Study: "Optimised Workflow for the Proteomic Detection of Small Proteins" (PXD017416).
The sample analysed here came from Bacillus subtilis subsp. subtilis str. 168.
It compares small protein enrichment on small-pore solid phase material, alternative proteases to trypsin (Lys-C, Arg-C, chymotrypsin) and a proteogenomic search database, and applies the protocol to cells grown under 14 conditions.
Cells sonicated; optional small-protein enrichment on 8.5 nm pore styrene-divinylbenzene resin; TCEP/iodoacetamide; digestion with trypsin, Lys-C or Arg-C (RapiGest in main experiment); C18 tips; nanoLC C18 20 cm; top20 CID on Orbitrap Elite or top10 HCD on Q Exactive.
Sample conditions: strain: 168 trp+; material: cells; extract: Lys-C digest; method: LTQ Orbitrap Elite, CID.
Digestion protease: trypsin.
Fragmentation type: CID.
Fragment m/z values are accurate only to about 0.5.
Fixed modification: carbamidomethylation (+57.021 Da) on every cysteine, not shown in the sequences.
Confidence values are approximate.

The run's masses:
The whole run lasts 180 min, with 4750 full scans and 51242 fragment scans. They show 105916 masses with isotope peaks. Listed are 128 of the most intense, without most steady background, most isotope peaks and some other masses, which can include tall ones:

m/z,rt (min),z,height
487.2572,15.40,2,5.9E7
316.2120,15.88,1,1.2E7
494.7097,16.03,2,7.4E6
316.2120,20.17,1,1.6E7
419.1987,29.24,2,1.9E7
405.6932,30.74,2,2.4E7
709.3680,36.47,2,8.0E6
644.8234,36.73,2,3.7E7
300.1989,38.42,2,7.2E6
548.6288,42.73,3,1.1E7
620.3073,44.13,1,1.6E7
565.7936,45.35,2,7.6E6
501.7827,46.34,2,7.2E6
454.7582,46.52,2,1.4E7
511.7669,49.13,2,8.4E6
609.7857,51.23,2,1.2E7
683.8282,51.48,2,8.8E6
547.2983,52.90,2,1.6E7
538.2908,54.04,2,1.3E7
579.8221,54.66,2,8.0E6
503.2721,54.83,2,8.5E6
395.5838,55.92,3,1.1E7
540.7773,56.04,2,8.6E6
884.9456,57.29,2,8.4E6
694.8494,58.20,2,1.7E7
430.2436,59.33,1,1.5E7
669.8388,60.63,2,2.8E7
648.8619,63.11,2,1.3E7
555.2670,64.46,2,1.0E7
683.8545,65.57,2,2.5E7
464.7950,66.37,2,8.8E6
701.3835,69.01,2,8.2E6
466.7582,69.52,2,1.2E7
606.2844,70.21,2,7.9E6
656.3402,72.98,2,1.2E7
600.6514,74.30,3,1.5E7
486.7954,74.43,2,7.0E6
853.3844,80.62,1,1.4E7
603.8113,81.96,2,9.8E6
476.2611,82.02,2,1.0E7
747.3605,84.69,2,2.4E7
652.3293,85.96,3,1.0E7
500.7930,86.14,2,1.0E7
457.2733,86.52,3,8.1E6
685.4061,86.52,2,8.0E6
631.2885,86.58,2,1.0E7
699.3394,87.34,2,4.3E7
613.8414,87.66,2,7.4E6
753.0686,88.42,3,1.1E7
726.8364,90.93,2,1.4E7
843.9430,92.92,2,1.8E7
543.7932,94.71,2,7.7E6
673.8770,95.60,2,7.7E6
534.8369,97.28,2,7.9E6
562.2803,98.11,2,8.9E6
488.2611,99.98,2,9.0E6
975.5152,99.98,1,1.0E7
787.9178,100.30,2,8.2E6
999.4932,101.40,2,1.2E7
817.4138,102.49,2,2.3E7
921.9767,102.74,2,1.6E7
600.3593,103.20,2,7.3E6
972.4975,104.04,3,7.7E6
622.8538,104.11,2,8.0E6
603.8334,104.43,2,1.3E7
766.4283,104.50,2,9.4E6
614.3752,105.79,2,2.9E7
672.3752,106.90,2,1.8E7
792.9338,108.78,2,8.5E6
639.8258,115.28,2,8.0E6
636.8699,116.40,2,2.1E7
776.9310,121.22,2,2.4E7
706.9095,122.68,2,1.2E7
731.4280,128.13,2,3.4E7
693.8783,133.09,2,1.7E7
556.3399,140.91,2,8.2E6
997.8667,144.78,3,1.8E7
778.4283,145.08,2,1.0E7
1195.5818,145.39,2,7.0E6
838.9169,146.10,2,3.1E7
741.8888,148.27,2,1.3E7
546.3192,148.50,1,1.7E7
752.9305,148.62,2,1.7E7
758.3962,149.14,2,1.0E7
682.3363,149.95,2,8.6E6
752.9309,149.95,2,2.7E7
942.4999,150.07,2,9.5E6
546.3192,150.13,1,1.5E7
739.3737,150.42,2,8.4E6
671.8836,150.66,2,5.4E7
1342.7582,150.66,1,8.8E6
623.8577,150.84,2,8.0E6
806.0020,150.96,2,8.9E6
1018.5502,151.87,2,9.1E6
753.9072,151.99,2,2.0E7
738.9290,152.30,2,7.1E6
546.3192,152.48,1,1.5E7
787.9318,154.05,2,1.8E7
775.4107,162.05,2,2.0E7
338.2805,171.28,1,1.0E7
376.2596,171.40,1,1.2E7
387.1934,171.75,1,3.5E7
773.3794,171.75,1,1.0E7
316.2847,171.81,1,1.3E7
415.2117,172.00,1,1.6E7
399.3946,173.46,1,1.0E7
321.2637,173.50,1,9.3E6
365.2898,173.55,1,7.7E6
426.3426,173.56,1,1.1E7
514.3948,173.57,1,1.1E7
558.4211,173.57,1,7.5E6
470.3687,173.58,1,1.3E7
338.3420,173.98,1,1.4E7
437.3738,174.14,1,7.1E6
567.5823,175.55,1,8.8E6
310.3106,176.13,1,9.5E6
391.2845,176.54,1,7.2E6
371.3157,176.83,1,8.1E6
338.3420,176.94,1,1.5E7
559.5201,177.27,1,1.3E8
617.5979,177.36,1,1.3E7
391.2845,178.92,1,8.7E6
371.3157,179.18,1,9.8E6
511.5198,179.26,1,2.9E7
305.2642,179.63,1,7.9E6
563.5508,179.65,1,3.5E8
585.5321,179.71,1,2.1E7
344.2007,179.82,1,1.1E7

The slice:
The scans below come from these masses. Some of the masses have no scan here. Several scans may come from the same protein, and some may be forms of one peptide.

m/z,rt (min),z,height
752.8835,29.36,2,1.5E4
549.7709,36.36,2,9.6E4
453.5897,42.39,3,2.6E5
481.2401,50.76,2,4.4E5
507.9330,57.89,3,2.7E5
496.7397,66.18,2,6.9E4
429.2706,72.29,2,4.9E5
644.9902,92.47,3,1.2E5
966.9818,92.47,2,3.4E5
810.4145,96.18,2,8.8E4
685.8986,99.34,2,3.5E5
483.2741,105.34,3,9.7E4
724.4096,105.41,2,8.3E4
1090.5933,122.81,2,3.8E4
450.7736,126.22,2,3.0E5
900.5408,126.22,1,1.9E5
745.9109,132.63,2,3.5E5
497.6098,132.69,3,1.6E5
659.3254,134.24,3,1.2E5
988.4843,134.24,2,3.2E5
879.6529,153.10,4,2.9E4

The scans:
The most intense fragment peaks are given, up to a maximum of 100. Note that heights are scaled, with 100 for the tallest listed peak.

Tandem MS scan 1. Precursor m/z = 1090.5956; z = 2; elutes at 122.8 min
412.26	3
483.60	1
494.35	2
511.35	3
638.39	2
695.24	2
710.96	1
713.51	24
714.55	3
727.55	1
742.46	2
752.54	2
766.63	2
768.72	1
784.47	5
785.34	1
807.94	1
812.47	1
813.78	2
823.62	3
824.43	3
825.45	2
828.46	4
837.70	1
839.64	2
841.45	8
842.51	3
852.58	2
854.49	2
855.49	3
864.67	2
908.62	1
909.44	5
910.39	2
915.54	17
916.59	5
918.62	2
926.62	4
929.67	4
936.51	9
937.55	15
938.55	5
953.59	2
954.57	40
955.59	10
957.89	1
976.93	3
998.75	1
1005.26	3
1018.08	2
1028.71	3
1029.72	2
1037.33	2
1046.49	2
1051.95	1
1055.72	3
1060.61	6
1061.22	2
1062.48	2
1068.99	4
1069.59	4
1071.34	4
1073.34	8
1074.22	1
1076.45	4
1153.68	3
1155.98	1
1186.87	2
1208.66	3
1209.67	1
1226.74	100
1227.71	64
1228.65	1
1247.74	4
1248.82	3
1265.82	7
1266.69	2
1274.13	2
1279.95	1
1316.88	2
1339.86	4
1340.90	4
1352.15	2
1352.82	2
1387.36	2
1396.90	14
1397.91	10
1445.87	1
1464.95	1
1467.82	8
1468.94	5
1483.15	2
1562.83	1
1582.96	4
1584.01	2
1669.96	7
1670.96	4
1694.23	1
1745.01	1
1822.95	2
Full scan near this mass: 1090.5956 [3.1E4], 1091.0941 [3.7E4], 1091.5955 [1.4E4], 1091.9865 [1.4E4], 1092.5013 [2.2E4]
Fragment matches: 828.46 y8, 915.54 y9 +S, 1028.71 y10 +I, 1226.74 y12 +PT, 1339.86 y13 +L, 1396.90 y14 +G, 1582.96 y16 +DA, 1669.96 y17 +S, 412.26 b4, 511.35 b5 +V, 784.47 b8 +SDA, 841.45 b9 +G, 954.57 b10 +L, 1265.82 b13 +PTI, 1352.82 b14 +S, 1208.66 y12-H2O, 823.62 b9-H2O, 936.51 b10-H2O, 937.55 b10-NH3, 1247.74 b13-H2O, 926.62 a10, 713.51 y7 or b7, 785.34 b8 isotope, 842.51 b9 isotope, 916.59 y9 isotope, 938.55 b10-NH3 isotope, 955.59 b10 isotope, 1029.72 y10 isotope, 1227.71 y12 isotope, 1266.69 b13 isotope, 1340.90 y13 isotope, 1397.91 y14 isotope, 1584.01 y16 isotope, 1670.96 y17 isotope
Possible peptides:
1) NIALVSDAGLPTISDPGAEIVK 99%

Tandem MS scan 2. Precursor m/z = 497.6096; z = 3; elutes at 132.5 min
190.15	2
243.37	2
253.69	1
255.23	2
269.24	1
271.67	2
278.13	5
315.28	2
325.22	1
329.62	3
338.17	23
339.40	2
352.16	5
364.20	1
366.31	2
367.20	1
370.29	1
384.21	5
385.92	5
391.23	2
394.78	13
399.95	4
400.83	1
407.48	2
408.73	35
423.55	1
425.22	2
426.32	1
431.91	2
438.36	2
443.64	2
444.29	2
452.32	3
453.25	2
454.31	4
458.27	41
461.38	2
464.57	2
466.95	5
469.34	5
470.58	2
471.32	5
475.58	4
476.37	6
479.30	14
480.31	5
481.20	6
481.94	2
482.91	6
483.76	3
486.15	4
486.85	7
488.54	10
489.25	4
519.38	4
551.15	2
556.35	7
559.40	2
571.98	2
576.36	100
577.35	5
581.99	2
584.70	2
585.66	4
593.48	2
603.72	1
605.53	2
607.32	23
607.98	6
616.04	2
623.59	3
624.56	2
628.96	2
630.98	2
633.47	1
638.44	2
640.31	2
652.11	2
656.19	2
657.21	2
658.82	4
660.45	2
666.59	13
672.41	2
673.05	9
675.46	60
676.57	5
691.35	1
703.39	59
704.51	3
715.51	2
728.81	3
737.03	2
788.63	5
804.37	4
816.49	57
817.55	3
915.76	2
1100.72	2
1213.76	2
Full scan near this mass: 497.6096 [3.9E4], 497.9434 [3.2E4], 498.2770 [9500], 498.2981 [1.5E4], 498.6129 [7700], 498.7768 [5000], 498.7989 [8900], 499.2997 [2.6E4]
Fragment matches: 278.13 y2 +MK, 391.23 y3 +I, 519.38 y4 +Q, 576.36 y5 +G, 675.46 y6 +V, 338.17 y6 2+, 788.63 y7 +L, 394.78 y7 2+, 556.35 b5, 703.39 b6 +F, 352.16 b6 2+, 816.49 b7 +L, 408.73 b7 2+, 458.27 b8 2+ +V, 486.85 b9 2+ +G, 607.32 b11 2+ +QI, 673.05 b12 2+ +M, 488.54 y9-NH3 2+, 471.32 a4, 577.35 y5 isotope, 676.57 y6 isotope, 704.51 b6 isotope, 817.55 b7 isotope
Possible peptides:
1) [Carbamyl]-DRAIGFLVGQIMK 80%

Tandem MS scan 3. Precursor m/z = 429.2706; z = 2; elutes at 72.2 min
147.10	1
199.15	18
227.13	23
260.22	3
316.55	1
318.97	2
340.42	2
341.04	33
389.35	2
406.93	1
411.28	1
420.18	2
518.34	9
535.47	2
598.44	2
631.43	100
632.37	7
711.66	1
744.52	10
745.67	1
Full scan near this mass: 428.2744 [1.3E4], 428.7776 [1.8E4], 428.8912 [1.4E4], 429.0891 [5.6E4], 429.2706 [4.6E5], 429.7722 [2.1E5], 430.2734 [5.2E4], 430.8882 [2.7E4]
Fragment matches: 260.22 y2 +IK, 389.35 y3 +E, 518.34 y4 +E, 631.43 y5 +L, 744.52 y6 +L, 227.13 b2 +IL, 340.42 b3 +L, 598.44 b5 +EE, 199.15 a2, 632.37 y5 isotope, 745.67 y6 isotope
Possible peptides:
1) ILLEEIK 98%

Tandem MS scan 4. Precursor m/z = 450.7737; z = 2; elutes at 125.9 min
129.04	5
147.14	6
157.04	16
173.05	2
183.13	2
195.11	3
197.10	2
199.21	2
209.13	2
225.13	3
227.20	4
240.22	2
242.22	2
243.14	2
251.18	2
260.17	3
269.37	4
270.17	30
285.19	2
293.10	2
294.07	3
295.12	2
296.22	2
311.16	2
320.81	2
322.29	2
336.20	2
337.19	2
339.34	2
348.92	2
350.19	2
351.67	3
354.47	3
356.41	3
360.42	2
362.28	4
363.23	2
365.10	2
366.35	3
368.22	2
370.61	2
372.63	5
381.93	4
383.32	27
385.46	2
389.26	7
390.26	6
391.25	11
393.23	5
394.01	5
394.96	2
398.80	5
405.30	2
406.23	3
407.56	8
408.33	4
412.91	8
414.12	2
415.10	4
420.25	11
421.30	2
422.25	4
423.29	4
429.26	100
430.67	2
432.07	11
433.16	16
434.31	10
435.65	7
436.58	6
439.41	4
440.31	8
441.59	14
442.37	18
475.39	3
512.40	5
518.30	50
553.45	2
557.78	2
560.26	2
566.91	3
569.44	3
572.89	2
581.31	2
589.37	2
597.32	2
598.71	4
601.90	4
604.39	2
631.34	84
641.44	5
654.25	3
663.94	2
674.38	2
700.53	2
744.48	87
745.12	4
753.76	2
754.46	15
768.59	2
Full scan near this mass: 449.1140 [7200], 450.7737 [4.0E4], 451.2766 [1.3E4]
Relative to scan 3, this peptide measures about 43.01 Da heavier. Recurring here: scan 3's y2, y3, y4, y5 and y6. Shifted by that mass: that scan's b2 to 270.17, b3 to 383.32, b5 to 641.44.
Fragment matches: 147.14 y1 +K, 260.17 y2 +I, 389.26 y3 +E, 518.30 y4 +E, 631.34 y5 +L, 744.48 y6 +L, 157.04 b1 +[Carbamyl]-I, 270.17 b2 +L, 383.32 b3 +L, 512.40 b4 +E, 641.44 b5 +E, 754.46 b6 +I, 441.59 p-H2O 2+
Possible peptides:
1) [Carbamyl]-ILLEEIK 90%

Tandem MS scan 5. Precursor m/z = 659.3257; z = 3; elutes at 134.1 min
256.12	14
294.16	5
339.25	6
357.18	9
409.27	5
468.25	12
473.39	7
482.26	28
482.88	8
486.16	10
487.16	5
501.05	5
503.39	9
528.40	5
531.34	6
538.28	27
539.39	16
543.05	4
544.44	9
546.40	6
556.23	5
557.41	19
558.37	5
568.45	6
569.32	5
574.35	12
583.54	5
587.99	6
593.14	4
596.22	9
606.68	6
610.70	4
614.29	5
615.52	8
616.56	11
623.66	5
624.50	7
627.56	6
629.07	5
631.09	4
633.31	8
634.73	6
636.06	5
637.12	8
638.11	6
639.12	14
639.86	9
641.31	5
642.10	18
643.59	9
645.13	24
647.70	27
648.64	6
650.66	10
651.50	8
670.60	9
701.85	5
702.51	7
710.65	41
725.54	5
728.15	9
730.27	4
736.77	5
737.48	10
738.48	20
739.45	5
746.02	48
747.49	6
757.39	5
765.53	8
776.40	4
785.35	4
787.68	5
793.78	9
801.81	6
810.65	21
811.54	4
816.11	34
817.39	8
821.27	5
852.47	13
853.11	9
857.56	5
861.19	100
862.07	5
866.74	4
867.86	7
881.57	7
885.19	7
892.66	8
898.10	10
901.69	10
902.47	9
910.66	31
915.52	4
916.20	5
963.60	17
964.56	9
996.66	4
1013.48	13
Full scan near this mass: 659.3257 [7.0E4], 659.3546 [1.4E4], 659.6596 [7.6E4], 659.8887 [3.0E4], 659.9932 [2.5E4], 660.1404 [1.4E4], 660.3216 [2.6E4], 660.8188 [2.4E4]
Fragment matches: 294.16 y2 +FK, 409.27 y3 +D, 538.28 y4 +E, 738.48 y6 +SI, 963.60 y8 +PQ, 482.26 y8 2+, 596.22 y10 2+ +NN, 710.65 y12 2+ +LD, 746.02 y13 2+ +A, 810.65 y14 2+ +E, 861.19 y15 2+ +T, 910.66 y16 2+ +V, 256.12 b2 +[Carbamyl]-LV, 357.18 b3 +T, 486.16 b4 +E, 557.41 b5 +A, 670.60 b6 +L, 785.35 b7 +D, 1013.48 b9 +NN, 468.25 b4-H2O, 558.37 b5 isotope, 739.45 y6 isotope, 964.56 y8 isotope
Possible peptides:
1) [Carbamyl]-LVTEALDNNPQSIEDFK 80%

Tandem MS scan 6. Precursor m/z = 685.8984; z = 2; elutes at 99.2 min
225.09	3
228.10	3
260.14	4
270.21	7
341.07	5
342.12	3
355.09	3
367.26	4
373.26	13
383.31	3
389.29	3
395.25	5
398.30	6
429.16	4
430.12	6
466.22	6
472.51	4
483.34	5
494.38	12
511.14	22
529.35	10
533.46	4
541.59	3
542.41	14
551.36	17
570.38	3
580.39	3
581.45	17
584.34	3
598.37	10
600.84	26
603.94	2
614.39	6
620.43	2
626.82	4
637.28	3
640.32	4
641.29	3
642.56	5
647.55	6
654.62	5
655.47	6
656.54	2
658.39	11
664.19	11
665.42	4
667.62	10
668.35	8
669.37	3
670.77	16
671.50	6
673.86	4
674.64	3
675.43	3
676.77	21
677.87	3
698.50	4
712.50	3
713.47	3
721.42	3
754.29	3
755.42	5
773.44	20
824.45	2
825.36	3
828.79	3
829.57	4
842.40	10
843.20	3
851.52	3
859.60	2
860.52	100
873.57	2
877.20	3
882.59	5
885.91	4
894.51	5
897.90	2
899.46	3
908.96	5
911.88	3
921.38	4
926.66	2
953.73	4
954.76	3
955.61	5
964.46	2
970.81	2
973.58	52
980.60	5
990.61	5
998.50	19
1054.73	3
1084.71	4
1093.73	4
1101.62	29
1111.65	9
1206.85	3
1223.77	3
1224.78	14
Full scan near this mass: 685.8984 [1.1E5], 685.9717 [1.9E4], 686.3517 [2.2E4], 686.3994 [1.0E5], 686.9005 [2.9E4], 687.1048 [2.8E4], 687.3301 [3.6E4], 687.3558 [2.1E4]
Fragment matches: 260.14 y2 +LK, 373.26 y3 +L, 529.35 y5 +GV, 658.39 y6 +E, 773.44 y7 +D, 860.52 y8 +S, 973.58 y9 +I, 1101.62 y10 +Q, 551.36 y10 2+, 600.84 y11 2+ +V, 270.21 b3 +GLV, 398.30 b4 +Q, 598.37 b6 +IS, 842.40 b8 +DE, 899.46 b9 +G, 998.50 b10 +V, 1111.65 b11 +L, 1224.78 b12 +L, 755.42 y7-H2O, 955.61 y9-H2O, 542.41 y10-H2O 2+, 494.38 b5-NH3, 580.39 b6-H2O, 824.45 b8-H2O, 825.36 b8-NH3, 980.60 b10-H2O, 483.34 a5, 570.38 a6, 676.77 p-H2O 2+
Possible peptides:
1) GLVQISDEGVLLK 99%

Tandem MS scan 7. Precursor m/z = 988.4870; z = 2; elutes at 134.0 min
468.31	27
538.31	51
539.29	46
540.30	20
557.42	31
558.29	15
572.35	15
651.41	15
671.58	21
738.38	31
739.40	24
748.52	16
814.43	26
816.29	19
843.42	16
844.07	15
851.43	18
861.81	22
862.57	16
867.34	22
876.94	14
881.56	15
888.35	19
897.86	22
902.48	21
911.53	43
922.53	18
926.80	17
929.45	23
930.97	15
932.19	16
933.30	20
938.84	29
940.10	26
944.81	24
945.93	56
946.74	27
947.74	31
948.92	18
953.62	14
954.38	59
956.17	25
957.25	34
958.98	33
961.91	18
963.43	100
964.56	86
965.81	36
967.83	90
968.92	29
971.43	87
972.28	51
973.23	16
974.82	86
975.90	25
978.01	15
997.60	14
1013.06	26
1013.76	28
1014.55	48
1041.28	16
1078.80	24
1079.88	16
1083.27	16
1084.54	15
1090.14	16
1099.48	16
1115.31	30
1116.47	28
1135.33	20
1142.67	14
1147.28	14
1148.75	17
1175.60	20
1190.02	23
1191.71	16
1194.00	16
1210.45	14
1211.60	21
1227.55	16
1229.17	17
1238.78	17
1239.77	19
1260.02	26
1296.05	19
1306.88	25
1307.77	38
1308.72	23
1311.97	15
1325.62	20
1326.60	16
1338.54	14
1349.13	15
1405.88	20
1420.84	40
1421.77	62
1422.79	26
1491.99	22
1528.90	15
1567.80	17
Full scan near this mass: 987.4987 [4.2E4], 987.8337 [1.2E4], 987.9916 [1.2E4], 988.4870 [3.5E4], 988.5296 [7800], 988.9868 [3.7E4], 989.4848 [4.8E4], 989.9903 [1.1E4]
Fragment matches: 538.31 y4, 651.41 y5 +I, 738.38 y6 +S, 963.43 y8 +PQ, 1191.71 y10 +NN, 557.42 b5, 1238.78 b11, 1325.62 b12 +S, 1567.80 b14 +IE, 468.31 b4-H2O, 881.56 b8-H2O, 1307.77 b12-H2O, 1420.84 b13-H2O, 558.29 b5 isotope, 1308.72 b12-H2O isotope, 1326.60 b12 isotope
Possible peptides:
1) [Carbamyl]-LVTEALDNNPQSIEDFK 85%

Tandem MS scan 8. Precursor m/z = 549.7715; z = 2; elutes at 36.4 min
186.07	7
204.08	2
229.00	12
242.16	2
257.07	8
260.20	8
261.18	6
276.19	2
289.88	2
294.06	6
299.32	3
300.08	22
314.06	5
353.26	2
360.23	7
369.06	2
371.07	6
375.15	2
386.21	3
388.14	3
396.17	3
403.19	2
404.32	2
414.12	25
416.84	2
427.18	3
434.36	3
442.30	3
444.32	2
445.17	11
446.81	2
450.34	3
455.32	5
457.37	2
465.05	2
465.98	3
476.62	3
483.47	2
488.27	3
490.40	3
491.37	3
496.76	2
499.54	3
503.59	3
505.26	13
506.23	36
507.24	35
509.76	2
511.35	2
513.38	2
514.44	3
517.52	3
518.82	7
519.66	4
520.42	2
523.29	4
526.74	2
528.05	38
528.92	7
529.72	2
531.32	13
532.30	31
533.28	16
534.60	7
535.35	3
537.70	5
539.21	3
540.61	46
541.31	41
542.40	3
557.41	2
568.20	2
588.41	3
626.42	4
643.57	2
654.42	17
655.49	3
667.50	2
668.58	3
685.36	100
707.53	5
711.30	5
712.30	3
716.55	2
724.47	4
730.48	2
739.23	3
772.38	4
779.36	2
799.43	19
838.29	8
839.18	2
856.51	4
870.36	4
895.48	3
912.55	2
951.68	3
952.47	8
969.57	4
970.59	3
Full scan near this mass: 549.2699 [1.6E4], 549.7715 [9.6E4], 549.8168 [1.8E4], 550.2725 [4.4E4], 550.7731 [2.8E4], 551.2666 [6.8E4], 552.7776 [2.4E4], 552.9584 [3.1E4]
Fragment matches: 360.23 y3 +VNK, 685.36 y6 +PPM, 799.43 y7 +N, 870.36 y8 +A, 229.00 b2 +[Carbamyl]-GQ, 300.08 b3 +A, 414.12 b4 +N, 739.23 b7 +PPM, 838.29 b8 +V, 952.47 b9 +N, 396.17 b4-H2O, 386.21 a4, 540.61 p-H2O 2+, 839.18 b8 isotope
Possible peptides:
1) [Carbamyl]-GQANPPMVNK 90%

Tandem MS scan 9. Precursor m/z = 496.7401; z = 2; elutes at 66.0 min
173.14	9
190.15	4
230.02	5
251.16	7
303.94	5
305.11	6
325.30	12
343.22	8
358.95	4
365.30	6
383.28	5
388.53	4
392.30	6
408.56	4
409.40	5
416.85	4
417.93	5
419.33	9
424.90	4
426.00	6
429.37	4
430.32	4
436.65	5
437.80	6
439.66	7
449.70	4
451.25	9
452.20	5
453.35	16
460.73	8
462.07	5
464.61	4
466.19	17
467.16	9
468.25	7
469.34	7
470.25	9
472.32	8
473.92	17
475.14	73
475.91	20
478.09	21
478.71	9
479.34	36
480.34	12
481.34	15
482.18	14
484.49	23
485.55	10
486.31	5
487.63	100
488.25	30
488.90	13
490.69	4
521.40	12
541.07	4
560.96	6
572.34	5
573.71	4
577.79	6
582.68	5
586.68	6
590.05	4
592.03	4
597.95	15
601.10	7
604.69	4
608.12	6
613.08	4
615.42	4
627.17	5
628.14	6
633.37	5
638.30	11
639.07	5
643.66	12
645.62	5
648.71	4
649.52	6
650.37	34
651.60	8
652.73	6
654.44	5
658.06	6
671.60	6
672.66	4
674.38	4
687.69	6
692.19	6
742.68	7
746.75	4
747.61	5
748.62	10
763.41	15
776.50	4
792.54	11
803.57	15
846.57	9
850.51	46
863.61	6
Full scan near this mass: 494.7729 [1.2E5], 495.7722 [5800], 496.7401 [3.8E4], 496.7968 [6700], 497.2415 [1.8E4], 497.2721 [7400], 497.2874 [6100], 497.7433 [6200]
Fragment matches: 392.30 y3 +NMK, 521.40 y4 +E, 650.37 y5 +E, 763.41 y6 +L, 850.51 y7 +S, 343.22 b3 +[Carbamyl]-VSL, 472.32 b4 +E, 846.57 b7 +ENM, 325.30 b3-H2O, 487.63 p-H2O 2+
Possible peptides:
1) [Carbamyl]-VSLEENMK 85%

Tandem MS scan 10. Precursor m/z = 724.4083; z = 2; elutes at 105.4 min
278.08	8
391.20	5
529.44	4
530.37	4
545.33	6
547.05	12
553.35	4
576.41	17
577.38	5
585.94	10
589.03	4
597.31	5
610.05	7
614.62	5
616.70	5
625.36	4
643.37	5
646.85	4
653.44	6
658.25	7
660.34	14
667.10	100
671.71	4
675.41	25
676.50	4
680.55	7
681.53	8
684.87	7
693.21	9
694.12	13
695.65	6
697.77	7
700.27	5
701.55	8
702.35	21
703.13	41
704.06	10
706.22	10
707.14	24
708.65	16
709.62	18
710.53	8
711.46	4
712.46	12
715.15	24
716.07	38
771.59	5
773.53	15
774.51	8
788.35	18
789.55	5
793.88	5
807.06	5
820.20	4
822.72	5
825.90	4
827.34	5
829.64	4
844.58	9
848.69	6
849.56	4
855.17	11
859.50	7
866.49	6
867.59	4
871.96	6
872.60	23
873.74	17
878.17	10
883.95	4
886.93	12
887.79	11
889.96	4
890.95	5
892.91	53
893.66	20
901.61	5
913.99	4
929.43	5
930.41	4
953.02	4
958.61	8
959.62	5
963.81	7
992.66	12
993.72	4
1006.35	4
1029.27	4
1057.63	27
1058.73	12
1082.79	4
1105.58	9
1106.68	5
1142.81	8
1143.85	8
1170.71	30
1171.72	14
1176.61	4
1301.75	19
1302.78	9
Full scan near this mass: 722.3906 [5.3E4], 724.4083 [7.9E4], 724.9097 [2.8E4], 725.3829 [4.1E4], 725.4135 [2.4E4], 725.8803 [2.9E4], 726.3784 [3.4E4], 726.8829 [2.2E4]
Fragment matches: 391.20 y3 +IMK, 576.41 y5 +GQ, 675.41 y6 +V, 992.66 y9 +GFL, 1105.58 y10 +I, 553.35 y10 2+, 667.10 y12 2+ +RA, 660.34 b6, 773.53 b7 +L, 872.60 b8 +V, 1057.63 b10 +GQ, 1170.71 b11 +I, 585.94 b11 2+, 1301.75 b12 +M, 643.37 b6-NH3, 844.58 a8, 901.61 a9, 577.38 y5 isotope, 676.50 y6 isotope, 774.51 b7 isotope, 873.74 b8 isotope, 993.72 y9 isotope, 1058.73 b10 isotope, 1106.68 y10 isotope, 1171.72 b11 isotope, 1302.78 b12 isotope
Possible peptides:
1) DRAIGFLVGQIMK 99%

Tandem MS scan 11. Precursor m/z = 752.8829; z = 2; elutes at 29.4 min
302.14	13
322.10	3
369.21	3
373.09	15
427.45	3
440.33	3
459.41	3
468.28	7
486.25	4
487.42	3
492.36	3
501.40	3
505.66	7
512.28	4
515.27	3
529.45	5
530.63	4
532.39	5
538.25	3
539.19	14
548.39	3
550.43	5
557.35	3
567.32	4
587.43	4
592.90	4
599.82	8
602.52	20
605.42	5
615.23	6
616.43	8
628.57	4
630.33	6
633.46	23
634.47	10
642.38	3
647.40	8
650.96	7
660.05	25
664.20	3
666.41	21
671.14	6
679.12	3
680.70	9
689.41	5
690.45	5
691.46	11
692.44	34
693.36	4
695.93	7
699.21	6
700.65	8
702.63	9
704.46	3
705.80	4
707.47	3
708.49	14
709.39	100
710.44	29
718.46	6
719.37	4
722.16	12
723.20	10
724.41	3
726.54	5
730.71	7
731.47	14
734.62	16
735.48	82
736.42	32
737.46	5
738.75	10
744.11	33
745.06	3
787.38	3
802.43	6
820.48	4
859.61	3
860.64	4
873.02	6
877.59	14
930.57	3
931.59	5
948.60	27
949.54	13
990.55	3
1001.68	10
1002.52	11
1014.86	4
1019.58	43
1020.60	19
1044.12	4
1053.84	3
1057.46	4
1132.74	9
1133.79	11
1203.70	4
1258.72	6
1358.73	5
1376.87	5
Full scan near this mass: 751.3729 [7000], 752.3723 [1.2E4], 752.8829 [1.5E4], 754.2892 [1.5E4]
Fragment matches: 532.39 y4, 633.46 y5 +T, 877.59 y7 +ED, 948.60 y8 +A, 1019.58 y9 +A, 1132.74 y10 +I, 1203.70 y11 +A, 602.52 y11 2+, 660.05 y12 2+ +D, 709.39 y13 2+ +V, 302.14 b3 +SVD, 373.09 b4 +A, 486.25 b5 +I, 557.35 b6 +A, 628.57 b7 +A, 1358.73 b13, 616.43 y5-NH3, 731.47 y6-NH3, 930.57 y8-H2O, 931.59 y8-NH3, 1002.52 y9-NH3, 468.28 b5-H2O, 539.19 b6-H2O, 529.45 a6, 744.11 p-H2O 2+, 634.47 y5 isotope, 949.54 y8 isotope, 1020.60 y9 isotope
Possible peptides:
1) SVDAIAAEDTRQTK 99%

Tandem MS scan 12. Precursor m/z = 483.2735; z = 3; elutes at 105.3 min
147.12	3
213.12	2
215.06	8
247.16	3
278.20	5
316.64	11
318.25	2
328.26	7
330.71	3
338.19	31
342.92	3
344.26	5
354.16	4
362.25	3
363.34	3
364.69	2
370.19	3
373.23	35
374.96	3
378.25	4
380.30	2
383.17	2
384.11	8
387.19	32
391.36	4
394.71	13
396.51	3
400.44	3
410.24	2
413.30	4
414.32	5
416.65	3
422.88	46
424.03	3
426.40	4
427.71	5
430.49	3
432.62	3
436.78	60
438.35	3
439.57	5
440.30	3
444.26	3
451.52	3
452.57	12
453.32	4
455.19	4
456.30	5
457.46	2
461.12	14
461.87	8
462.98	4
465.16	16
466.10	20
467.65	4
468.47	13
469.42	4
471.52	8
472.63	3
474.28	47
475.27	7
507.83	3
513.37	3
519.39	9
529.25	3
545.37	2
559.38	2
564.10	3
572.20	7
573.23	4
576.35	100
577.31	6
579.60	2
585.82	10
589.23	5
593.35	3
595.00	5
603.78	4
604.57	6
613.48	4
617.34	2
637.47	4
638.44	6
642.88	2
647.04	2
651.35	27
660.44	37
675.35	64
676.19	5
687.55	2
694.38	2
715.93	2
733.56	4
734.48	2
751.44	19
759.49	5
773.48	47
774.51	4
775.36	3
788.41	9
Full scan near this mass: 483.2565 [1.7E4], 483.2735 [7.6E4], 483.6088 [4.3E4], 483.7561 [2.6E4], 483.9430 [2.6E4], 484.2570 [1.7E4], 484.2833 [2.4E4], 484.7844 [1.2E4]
The same neutral mass as scan 10, in a different charge state and at about the same time. The peaks in common include scan 10's b6, b7, b11 2+, y3, y5 and y6.
Fragment matches: 147.12 y1 +K, 278.20 y2 +M, 391.36 y3 +I, 519.39 y4 +Q, 576.35 y5 +G, 675.35 y6 +V, 338.19 y6 2+, 788.41 y7 +L, 394.71 y7 2+, 468.47 y8 2+ +F, 513.37 b5, 660.44 b6 +F, 773.48 b7 +L, 387.19 b7 2+, 436.78 b8 2+ +V, 465.16 b9 2+ +G, 585.82 b11 2+ +QI, 651.35 b12 2+ +M, 373.23 y3-H2O, 577.31 y5 isotope, 676.19 y6 isotope, 774.51 b7 isotope
Possible peptides:
1) DRAIGFLVGQIMK 99%

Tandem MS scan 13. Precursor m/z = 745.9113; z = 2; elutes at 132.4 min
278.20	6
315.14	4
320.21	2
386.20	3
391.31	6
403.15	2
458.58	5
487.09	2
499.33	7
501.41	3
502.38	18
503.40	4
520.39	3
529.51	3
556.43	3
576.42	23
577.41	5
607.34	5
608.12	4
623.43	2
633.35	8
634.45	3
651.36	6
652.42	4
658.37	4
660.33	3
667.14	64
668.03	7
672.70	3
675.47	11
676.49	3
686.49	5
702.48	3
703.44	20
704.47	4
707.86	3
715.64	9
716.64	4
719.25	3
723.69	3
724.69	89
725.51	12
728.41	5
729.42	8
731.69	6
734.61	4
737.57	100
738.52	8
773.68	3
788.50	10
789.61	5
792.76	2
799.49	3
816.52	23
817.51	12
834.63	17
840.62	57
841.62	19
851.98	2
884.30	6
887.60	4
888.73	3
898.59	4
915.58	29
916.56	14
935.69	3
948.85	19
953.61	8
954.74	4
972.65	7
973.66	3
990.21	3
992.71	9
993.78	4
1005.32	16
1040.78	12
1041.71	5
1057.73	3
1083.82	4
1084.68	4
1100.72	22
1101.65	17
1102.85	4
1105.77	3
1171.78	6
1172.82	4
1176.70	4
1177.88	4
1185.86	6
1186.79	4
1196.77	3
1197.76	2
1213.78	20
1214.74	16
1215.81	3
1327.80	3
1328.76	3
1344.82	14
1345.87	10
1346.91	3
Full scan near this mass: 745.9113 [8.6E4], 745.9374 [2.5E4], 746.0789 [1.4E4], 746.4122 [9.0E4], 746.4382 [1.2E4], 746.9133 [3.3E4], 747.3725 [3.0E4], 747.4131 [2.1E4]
Relative to scan 10, this peptide measures about 43.01 Da heavier. Recurring here: scan 10's y3, y5, y6, y9, y10 and y12 2+. Shifted by that mass: scan 10's b6 to 703.44, b7 to 816.52, b8 to 915.58, b10 to 1100.72, b11 to 1213.78.
Fragment matches: 278.20 y2 +MK, 391.31 y3 +I, 576.42 y5 +GQ, 675.47 y6 +V, 788.50 y7 +L, 935.69 y8 +F, 992.71 y9 +G, 1105.77 y10 +I, 1176.70 y11 +A, 667.14 y12 2+ +R, 315.14 b2 +[Carbamyl]-DR, 386.20 b3 +A, 499.33 b4 +I, 556.43 b5 +G, 703.44 b6 +F, 816.52 b7 +L, 915.58 b8 +V, 972.65 b9 +G, 1100.72 b10 +Q, 1213.78 b11 +I, 1344.82 b12 +M, 501.41 y4-H2O, 502.38 y4-NH3, 686.49 b6-NH3, 799.49 b7-NH3, 898.59 b8-NH3, 1196.77 b11-NH3, 1327.80 b12-NH3, 887.60 a8, 503.40 y4-NH3 isotope, 577.41 y5 isotope, 676.49 y6 isotope, 704.47 b6 isotope, 789.61 y7 isotope, 817.51 b7 isotope, 916.56 b8 isotope, 973.66 b9 isotope, 993.78 y9 isotope, 1101.65 b10 isotope, 1177.88 y11 isotope, 1197.76 b11-NH3 isotope, 1214.74 b11 isotope, 1345.87 b12 isotope
Possible peptides:
1) [Carbamyl]-DRAIGFLVGQIMK 75%

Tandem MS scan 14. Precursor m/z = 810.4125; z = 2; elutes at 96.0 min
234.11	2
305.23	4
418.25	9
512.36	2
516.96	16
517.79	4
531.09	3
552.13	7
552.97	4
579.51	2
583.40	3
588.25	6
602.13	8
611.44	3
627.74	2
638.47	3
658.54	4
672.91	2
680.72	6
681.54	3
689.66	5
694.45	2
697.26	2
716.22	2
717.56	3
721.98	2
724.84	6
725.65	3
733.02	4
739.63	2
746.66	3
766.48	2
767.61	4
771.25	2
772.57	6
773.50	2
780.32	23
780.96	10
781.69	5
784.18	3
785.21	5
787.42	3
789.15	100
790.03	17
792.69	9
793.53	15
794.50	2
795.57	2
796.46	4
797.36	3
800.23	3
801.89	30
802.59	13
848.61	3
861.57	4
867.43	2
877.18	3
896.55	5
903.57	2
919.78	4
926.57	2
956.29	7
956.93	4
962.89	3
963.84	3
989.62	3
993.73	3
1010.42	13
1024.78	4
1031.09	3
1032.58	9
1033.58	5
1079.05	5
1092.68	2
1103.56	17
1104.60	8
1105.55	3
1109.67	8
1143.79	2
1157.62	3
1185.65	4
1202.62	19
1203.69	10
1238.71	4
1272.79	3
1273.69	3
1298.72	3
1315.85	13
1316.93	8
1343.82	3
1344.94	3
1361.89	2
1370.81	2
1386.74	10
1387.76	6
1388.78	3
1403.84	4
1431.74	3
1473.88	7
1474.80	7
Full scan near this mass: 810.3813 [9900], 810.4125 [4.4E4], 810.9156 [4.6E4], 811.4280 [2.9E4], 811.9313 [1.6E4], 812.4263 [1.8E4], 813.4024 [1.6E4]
Fragment matches: 234.11 y2 +SK, 305.23 y3 +A, 418.25 y4 +L, 717.56 y7 +EAV, 848.61 y8 +M, 772.57 b6, 903.57 b7 +M, 1032.58 b8 +E, 516.96 b8 2+, 1103.56 b9 +A, 1202.62 b10 +V, 1315.85 b11 +L, 1386.74 b12 +A, 1473.88 b13 +S, 1431.74 y13-NH3, 1185.65 b10-NH3, 1298.72 b11-NH3, 773.50 b6 isotope, 1033.58 b8 isotope, 1104.60 b9 isotope, 1203.69 b10 isotope, 1316.93 b11 isotope, 1387.76 b12 isotope, 1474.80 b13 isotope
Possible peptides:
1) [Carbamyl]-QAPRFEMEAVLASK 90%

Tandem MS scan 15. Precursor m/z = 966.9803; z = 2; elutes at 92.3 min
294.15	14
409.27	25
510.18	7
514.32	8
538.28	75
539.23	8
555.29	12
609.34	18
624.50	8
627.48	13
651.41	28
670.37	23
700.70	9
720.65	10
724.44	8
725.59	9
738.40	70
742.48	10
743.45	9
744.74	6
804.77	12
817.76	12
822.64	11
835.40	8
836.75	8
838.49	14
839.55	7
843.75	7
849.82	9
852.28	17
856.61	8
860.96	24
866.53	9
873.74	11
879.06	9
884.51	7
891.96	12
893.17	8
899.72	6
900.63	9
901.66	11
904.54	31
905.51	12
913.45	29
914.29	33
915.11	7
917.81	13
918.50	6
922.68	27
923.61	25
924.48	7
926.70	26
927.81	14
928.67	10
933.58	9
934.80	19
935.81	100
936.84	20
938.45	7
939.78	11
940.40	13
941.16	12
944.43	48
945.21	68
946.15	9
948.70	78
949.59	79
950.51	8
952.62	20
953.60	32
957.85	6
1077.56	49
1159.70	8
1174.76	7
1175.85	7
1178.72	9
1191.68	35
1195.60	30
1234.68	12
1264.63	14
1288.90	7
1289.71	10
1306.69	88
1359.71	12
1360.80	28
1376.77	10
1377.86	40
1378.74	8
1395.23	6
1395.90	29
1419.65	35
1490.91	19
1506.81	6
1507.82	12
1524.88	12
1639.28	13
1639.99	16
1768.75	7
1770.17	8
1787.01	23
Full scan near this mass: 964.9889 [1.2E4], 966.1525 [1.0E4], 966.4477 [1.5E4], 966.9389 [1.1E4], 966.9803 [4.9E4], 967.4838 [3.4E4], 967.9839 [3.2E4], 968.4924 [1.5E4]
Compared with scan 7, the neutral mass is about 43.01 Da lighter. The peaks in common include that scan's y4, y5, y6 and y10. Shifted by that mass: that scan's b5 to 514.32, b11 to 1195.60, b14 to 1524.88.
Fragment matches: 294.15 y2 +FK, 409.27 y3 +D, 538.28 y4 +E, 651.41 y5 +I, 738.40 y6 +S, 866.53 y7 +Q, 1077.56 y9 +NP, 1191.68 y10 +N, 1306.69 y11 +D, 1419.65 y12 +L, 1490.91 y13 +A, 860.96 y15 2+ +TE, 514.32 b5, 627.48 b6 +L, 742.48 b7 +D, 856.61 b8 +N, 1195.60 b11 +NPQ, 1395.90 b13 +SI, 1524.88 b14 +E, 1787.01 b16 +DF, 609.34 b6-H2O, 724.44 b7-H2O, 838.49 b8-H2O, 1178.72 b11-NH3, 1264.63 b12-H2O, 1506.81 b14-H2O, 1507.82 b14-NH3, 1768.75 b16-H2O
Possible peptides:
1) LVTEALDNNPQSIEDFK 99%

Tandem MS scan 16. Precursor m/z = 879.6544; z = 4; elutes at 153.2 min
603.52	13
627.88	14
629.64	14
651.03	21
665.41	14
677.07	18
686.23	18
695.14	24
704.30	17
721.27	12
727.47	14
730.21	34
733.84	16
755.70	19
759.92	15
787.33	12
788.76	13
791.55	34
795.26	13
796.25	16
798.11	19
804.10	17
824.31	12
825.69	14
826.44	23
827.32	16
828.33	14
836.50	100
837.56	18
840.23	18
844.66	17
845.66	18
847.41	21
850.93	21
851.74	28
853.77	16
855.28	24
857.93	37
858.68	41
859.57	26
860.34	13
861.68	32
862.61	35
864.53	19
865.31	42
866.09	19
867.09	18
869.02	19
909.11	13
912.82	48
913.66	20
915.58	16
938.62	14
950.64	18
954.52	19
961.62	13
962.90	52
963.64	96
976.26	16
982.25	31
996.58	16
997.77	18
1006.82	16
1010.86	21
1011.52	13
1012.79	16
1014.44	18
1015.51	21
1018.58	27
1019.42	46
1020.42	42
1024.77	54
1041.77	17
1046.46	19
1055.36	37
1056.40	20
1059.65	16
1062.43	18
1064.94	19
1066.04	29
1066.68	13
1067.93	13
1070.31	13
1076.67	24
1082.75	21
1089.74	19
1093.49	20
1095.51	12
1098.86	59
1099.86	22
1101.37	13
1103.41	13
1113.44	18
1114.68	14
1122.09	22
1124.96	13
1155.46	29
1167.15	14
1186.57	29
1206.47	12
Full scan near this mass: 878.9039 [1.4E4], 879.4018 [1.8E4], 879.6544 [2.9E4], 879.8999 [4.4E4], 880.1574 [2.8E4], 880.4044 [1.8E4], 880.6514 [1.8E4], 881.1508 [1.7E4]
Fragment matches: -
Possible peptides: unassigned

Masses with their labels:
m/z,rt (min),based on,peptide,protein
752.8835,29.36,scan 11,SVDAIAAEDTRQTK,rsmI
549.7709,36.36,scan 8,[Carbamyl]-GQANPPMVNK,gatB
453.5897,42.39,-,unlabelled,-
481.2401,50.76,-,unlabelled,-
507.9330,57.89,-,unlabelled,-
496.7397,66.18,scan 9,[Carbamyl]-VSLEENMK,ykuU
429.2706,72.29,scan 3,ILLEEIK,gatB (or a close relative)
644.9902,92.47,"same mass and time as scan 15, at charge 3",LVTEALDNNPQSIEDFK,gatB
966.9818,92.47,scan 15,LVTEALDNNPQSIEDFK,gatB
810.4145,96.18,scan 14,[Carbamyl]-QAPRFEMEAVLASK,ykuU
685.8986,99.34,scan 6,GLVQISDEGVLLK,gatB
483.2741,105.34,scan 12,DRAIGFLVGQIMK,gatB
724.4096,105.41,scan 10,DRAIGFLVGQIMK,gatB
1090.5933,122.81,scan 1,NIALVSDAGLPTISDPGAEIVK,rsmI
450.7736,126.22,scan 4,[Carbamyl]-ILLEEIK,gatB (or a close relative)
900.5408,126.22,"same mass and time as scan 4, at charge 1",[Carbamyl]-ILLEEIK,gatB (or a close relative)
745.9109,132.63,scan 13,[Carbamyl]-DRAIGFLVGQIMK (uncertain),"gatB, if the peptide is right"
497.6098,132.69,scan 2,[Carbamyl]-DRAIGFLVGQIMK (uncertain),"gatB, if the peptide is right"
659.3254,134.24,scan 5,[Carbamyl]-LVTEALDNNPQSIEDFK (uncertain),"gatB, if the peptide is right"
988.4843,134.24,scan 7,[Carbamyl]-LVTEALDNNPQSIEDFK,gatB
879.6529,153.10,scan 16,unlabelled,-

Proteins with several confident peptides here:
- Scans 1 and 11: 2 peptides of Ribosomal RNA small subunit methyltransferase I (rsmI, P37544). These scans cover residues 40-53 and 89-110 of its 292 residues.
- Scans 3, 4, 6, 7, 8, 10, 12 and 15: 5 peptides of Aspartyl/glutamyl-tRNA(Asn/Gln) amidotransferase subunit B (gatB, O30509). These scans cover residues 409-438, 442-454 and 458-474 of its 476 residues. 1 of the peptides could also come from a close relative. Scans 2, 5 and 13 may belong here too.
- Scans 9 and 14: 2 peptides of Putative peroxiredoxin YkuU (ykuU, O34564). These scans cover residues 9-22 and 27-34 of its 180 residues.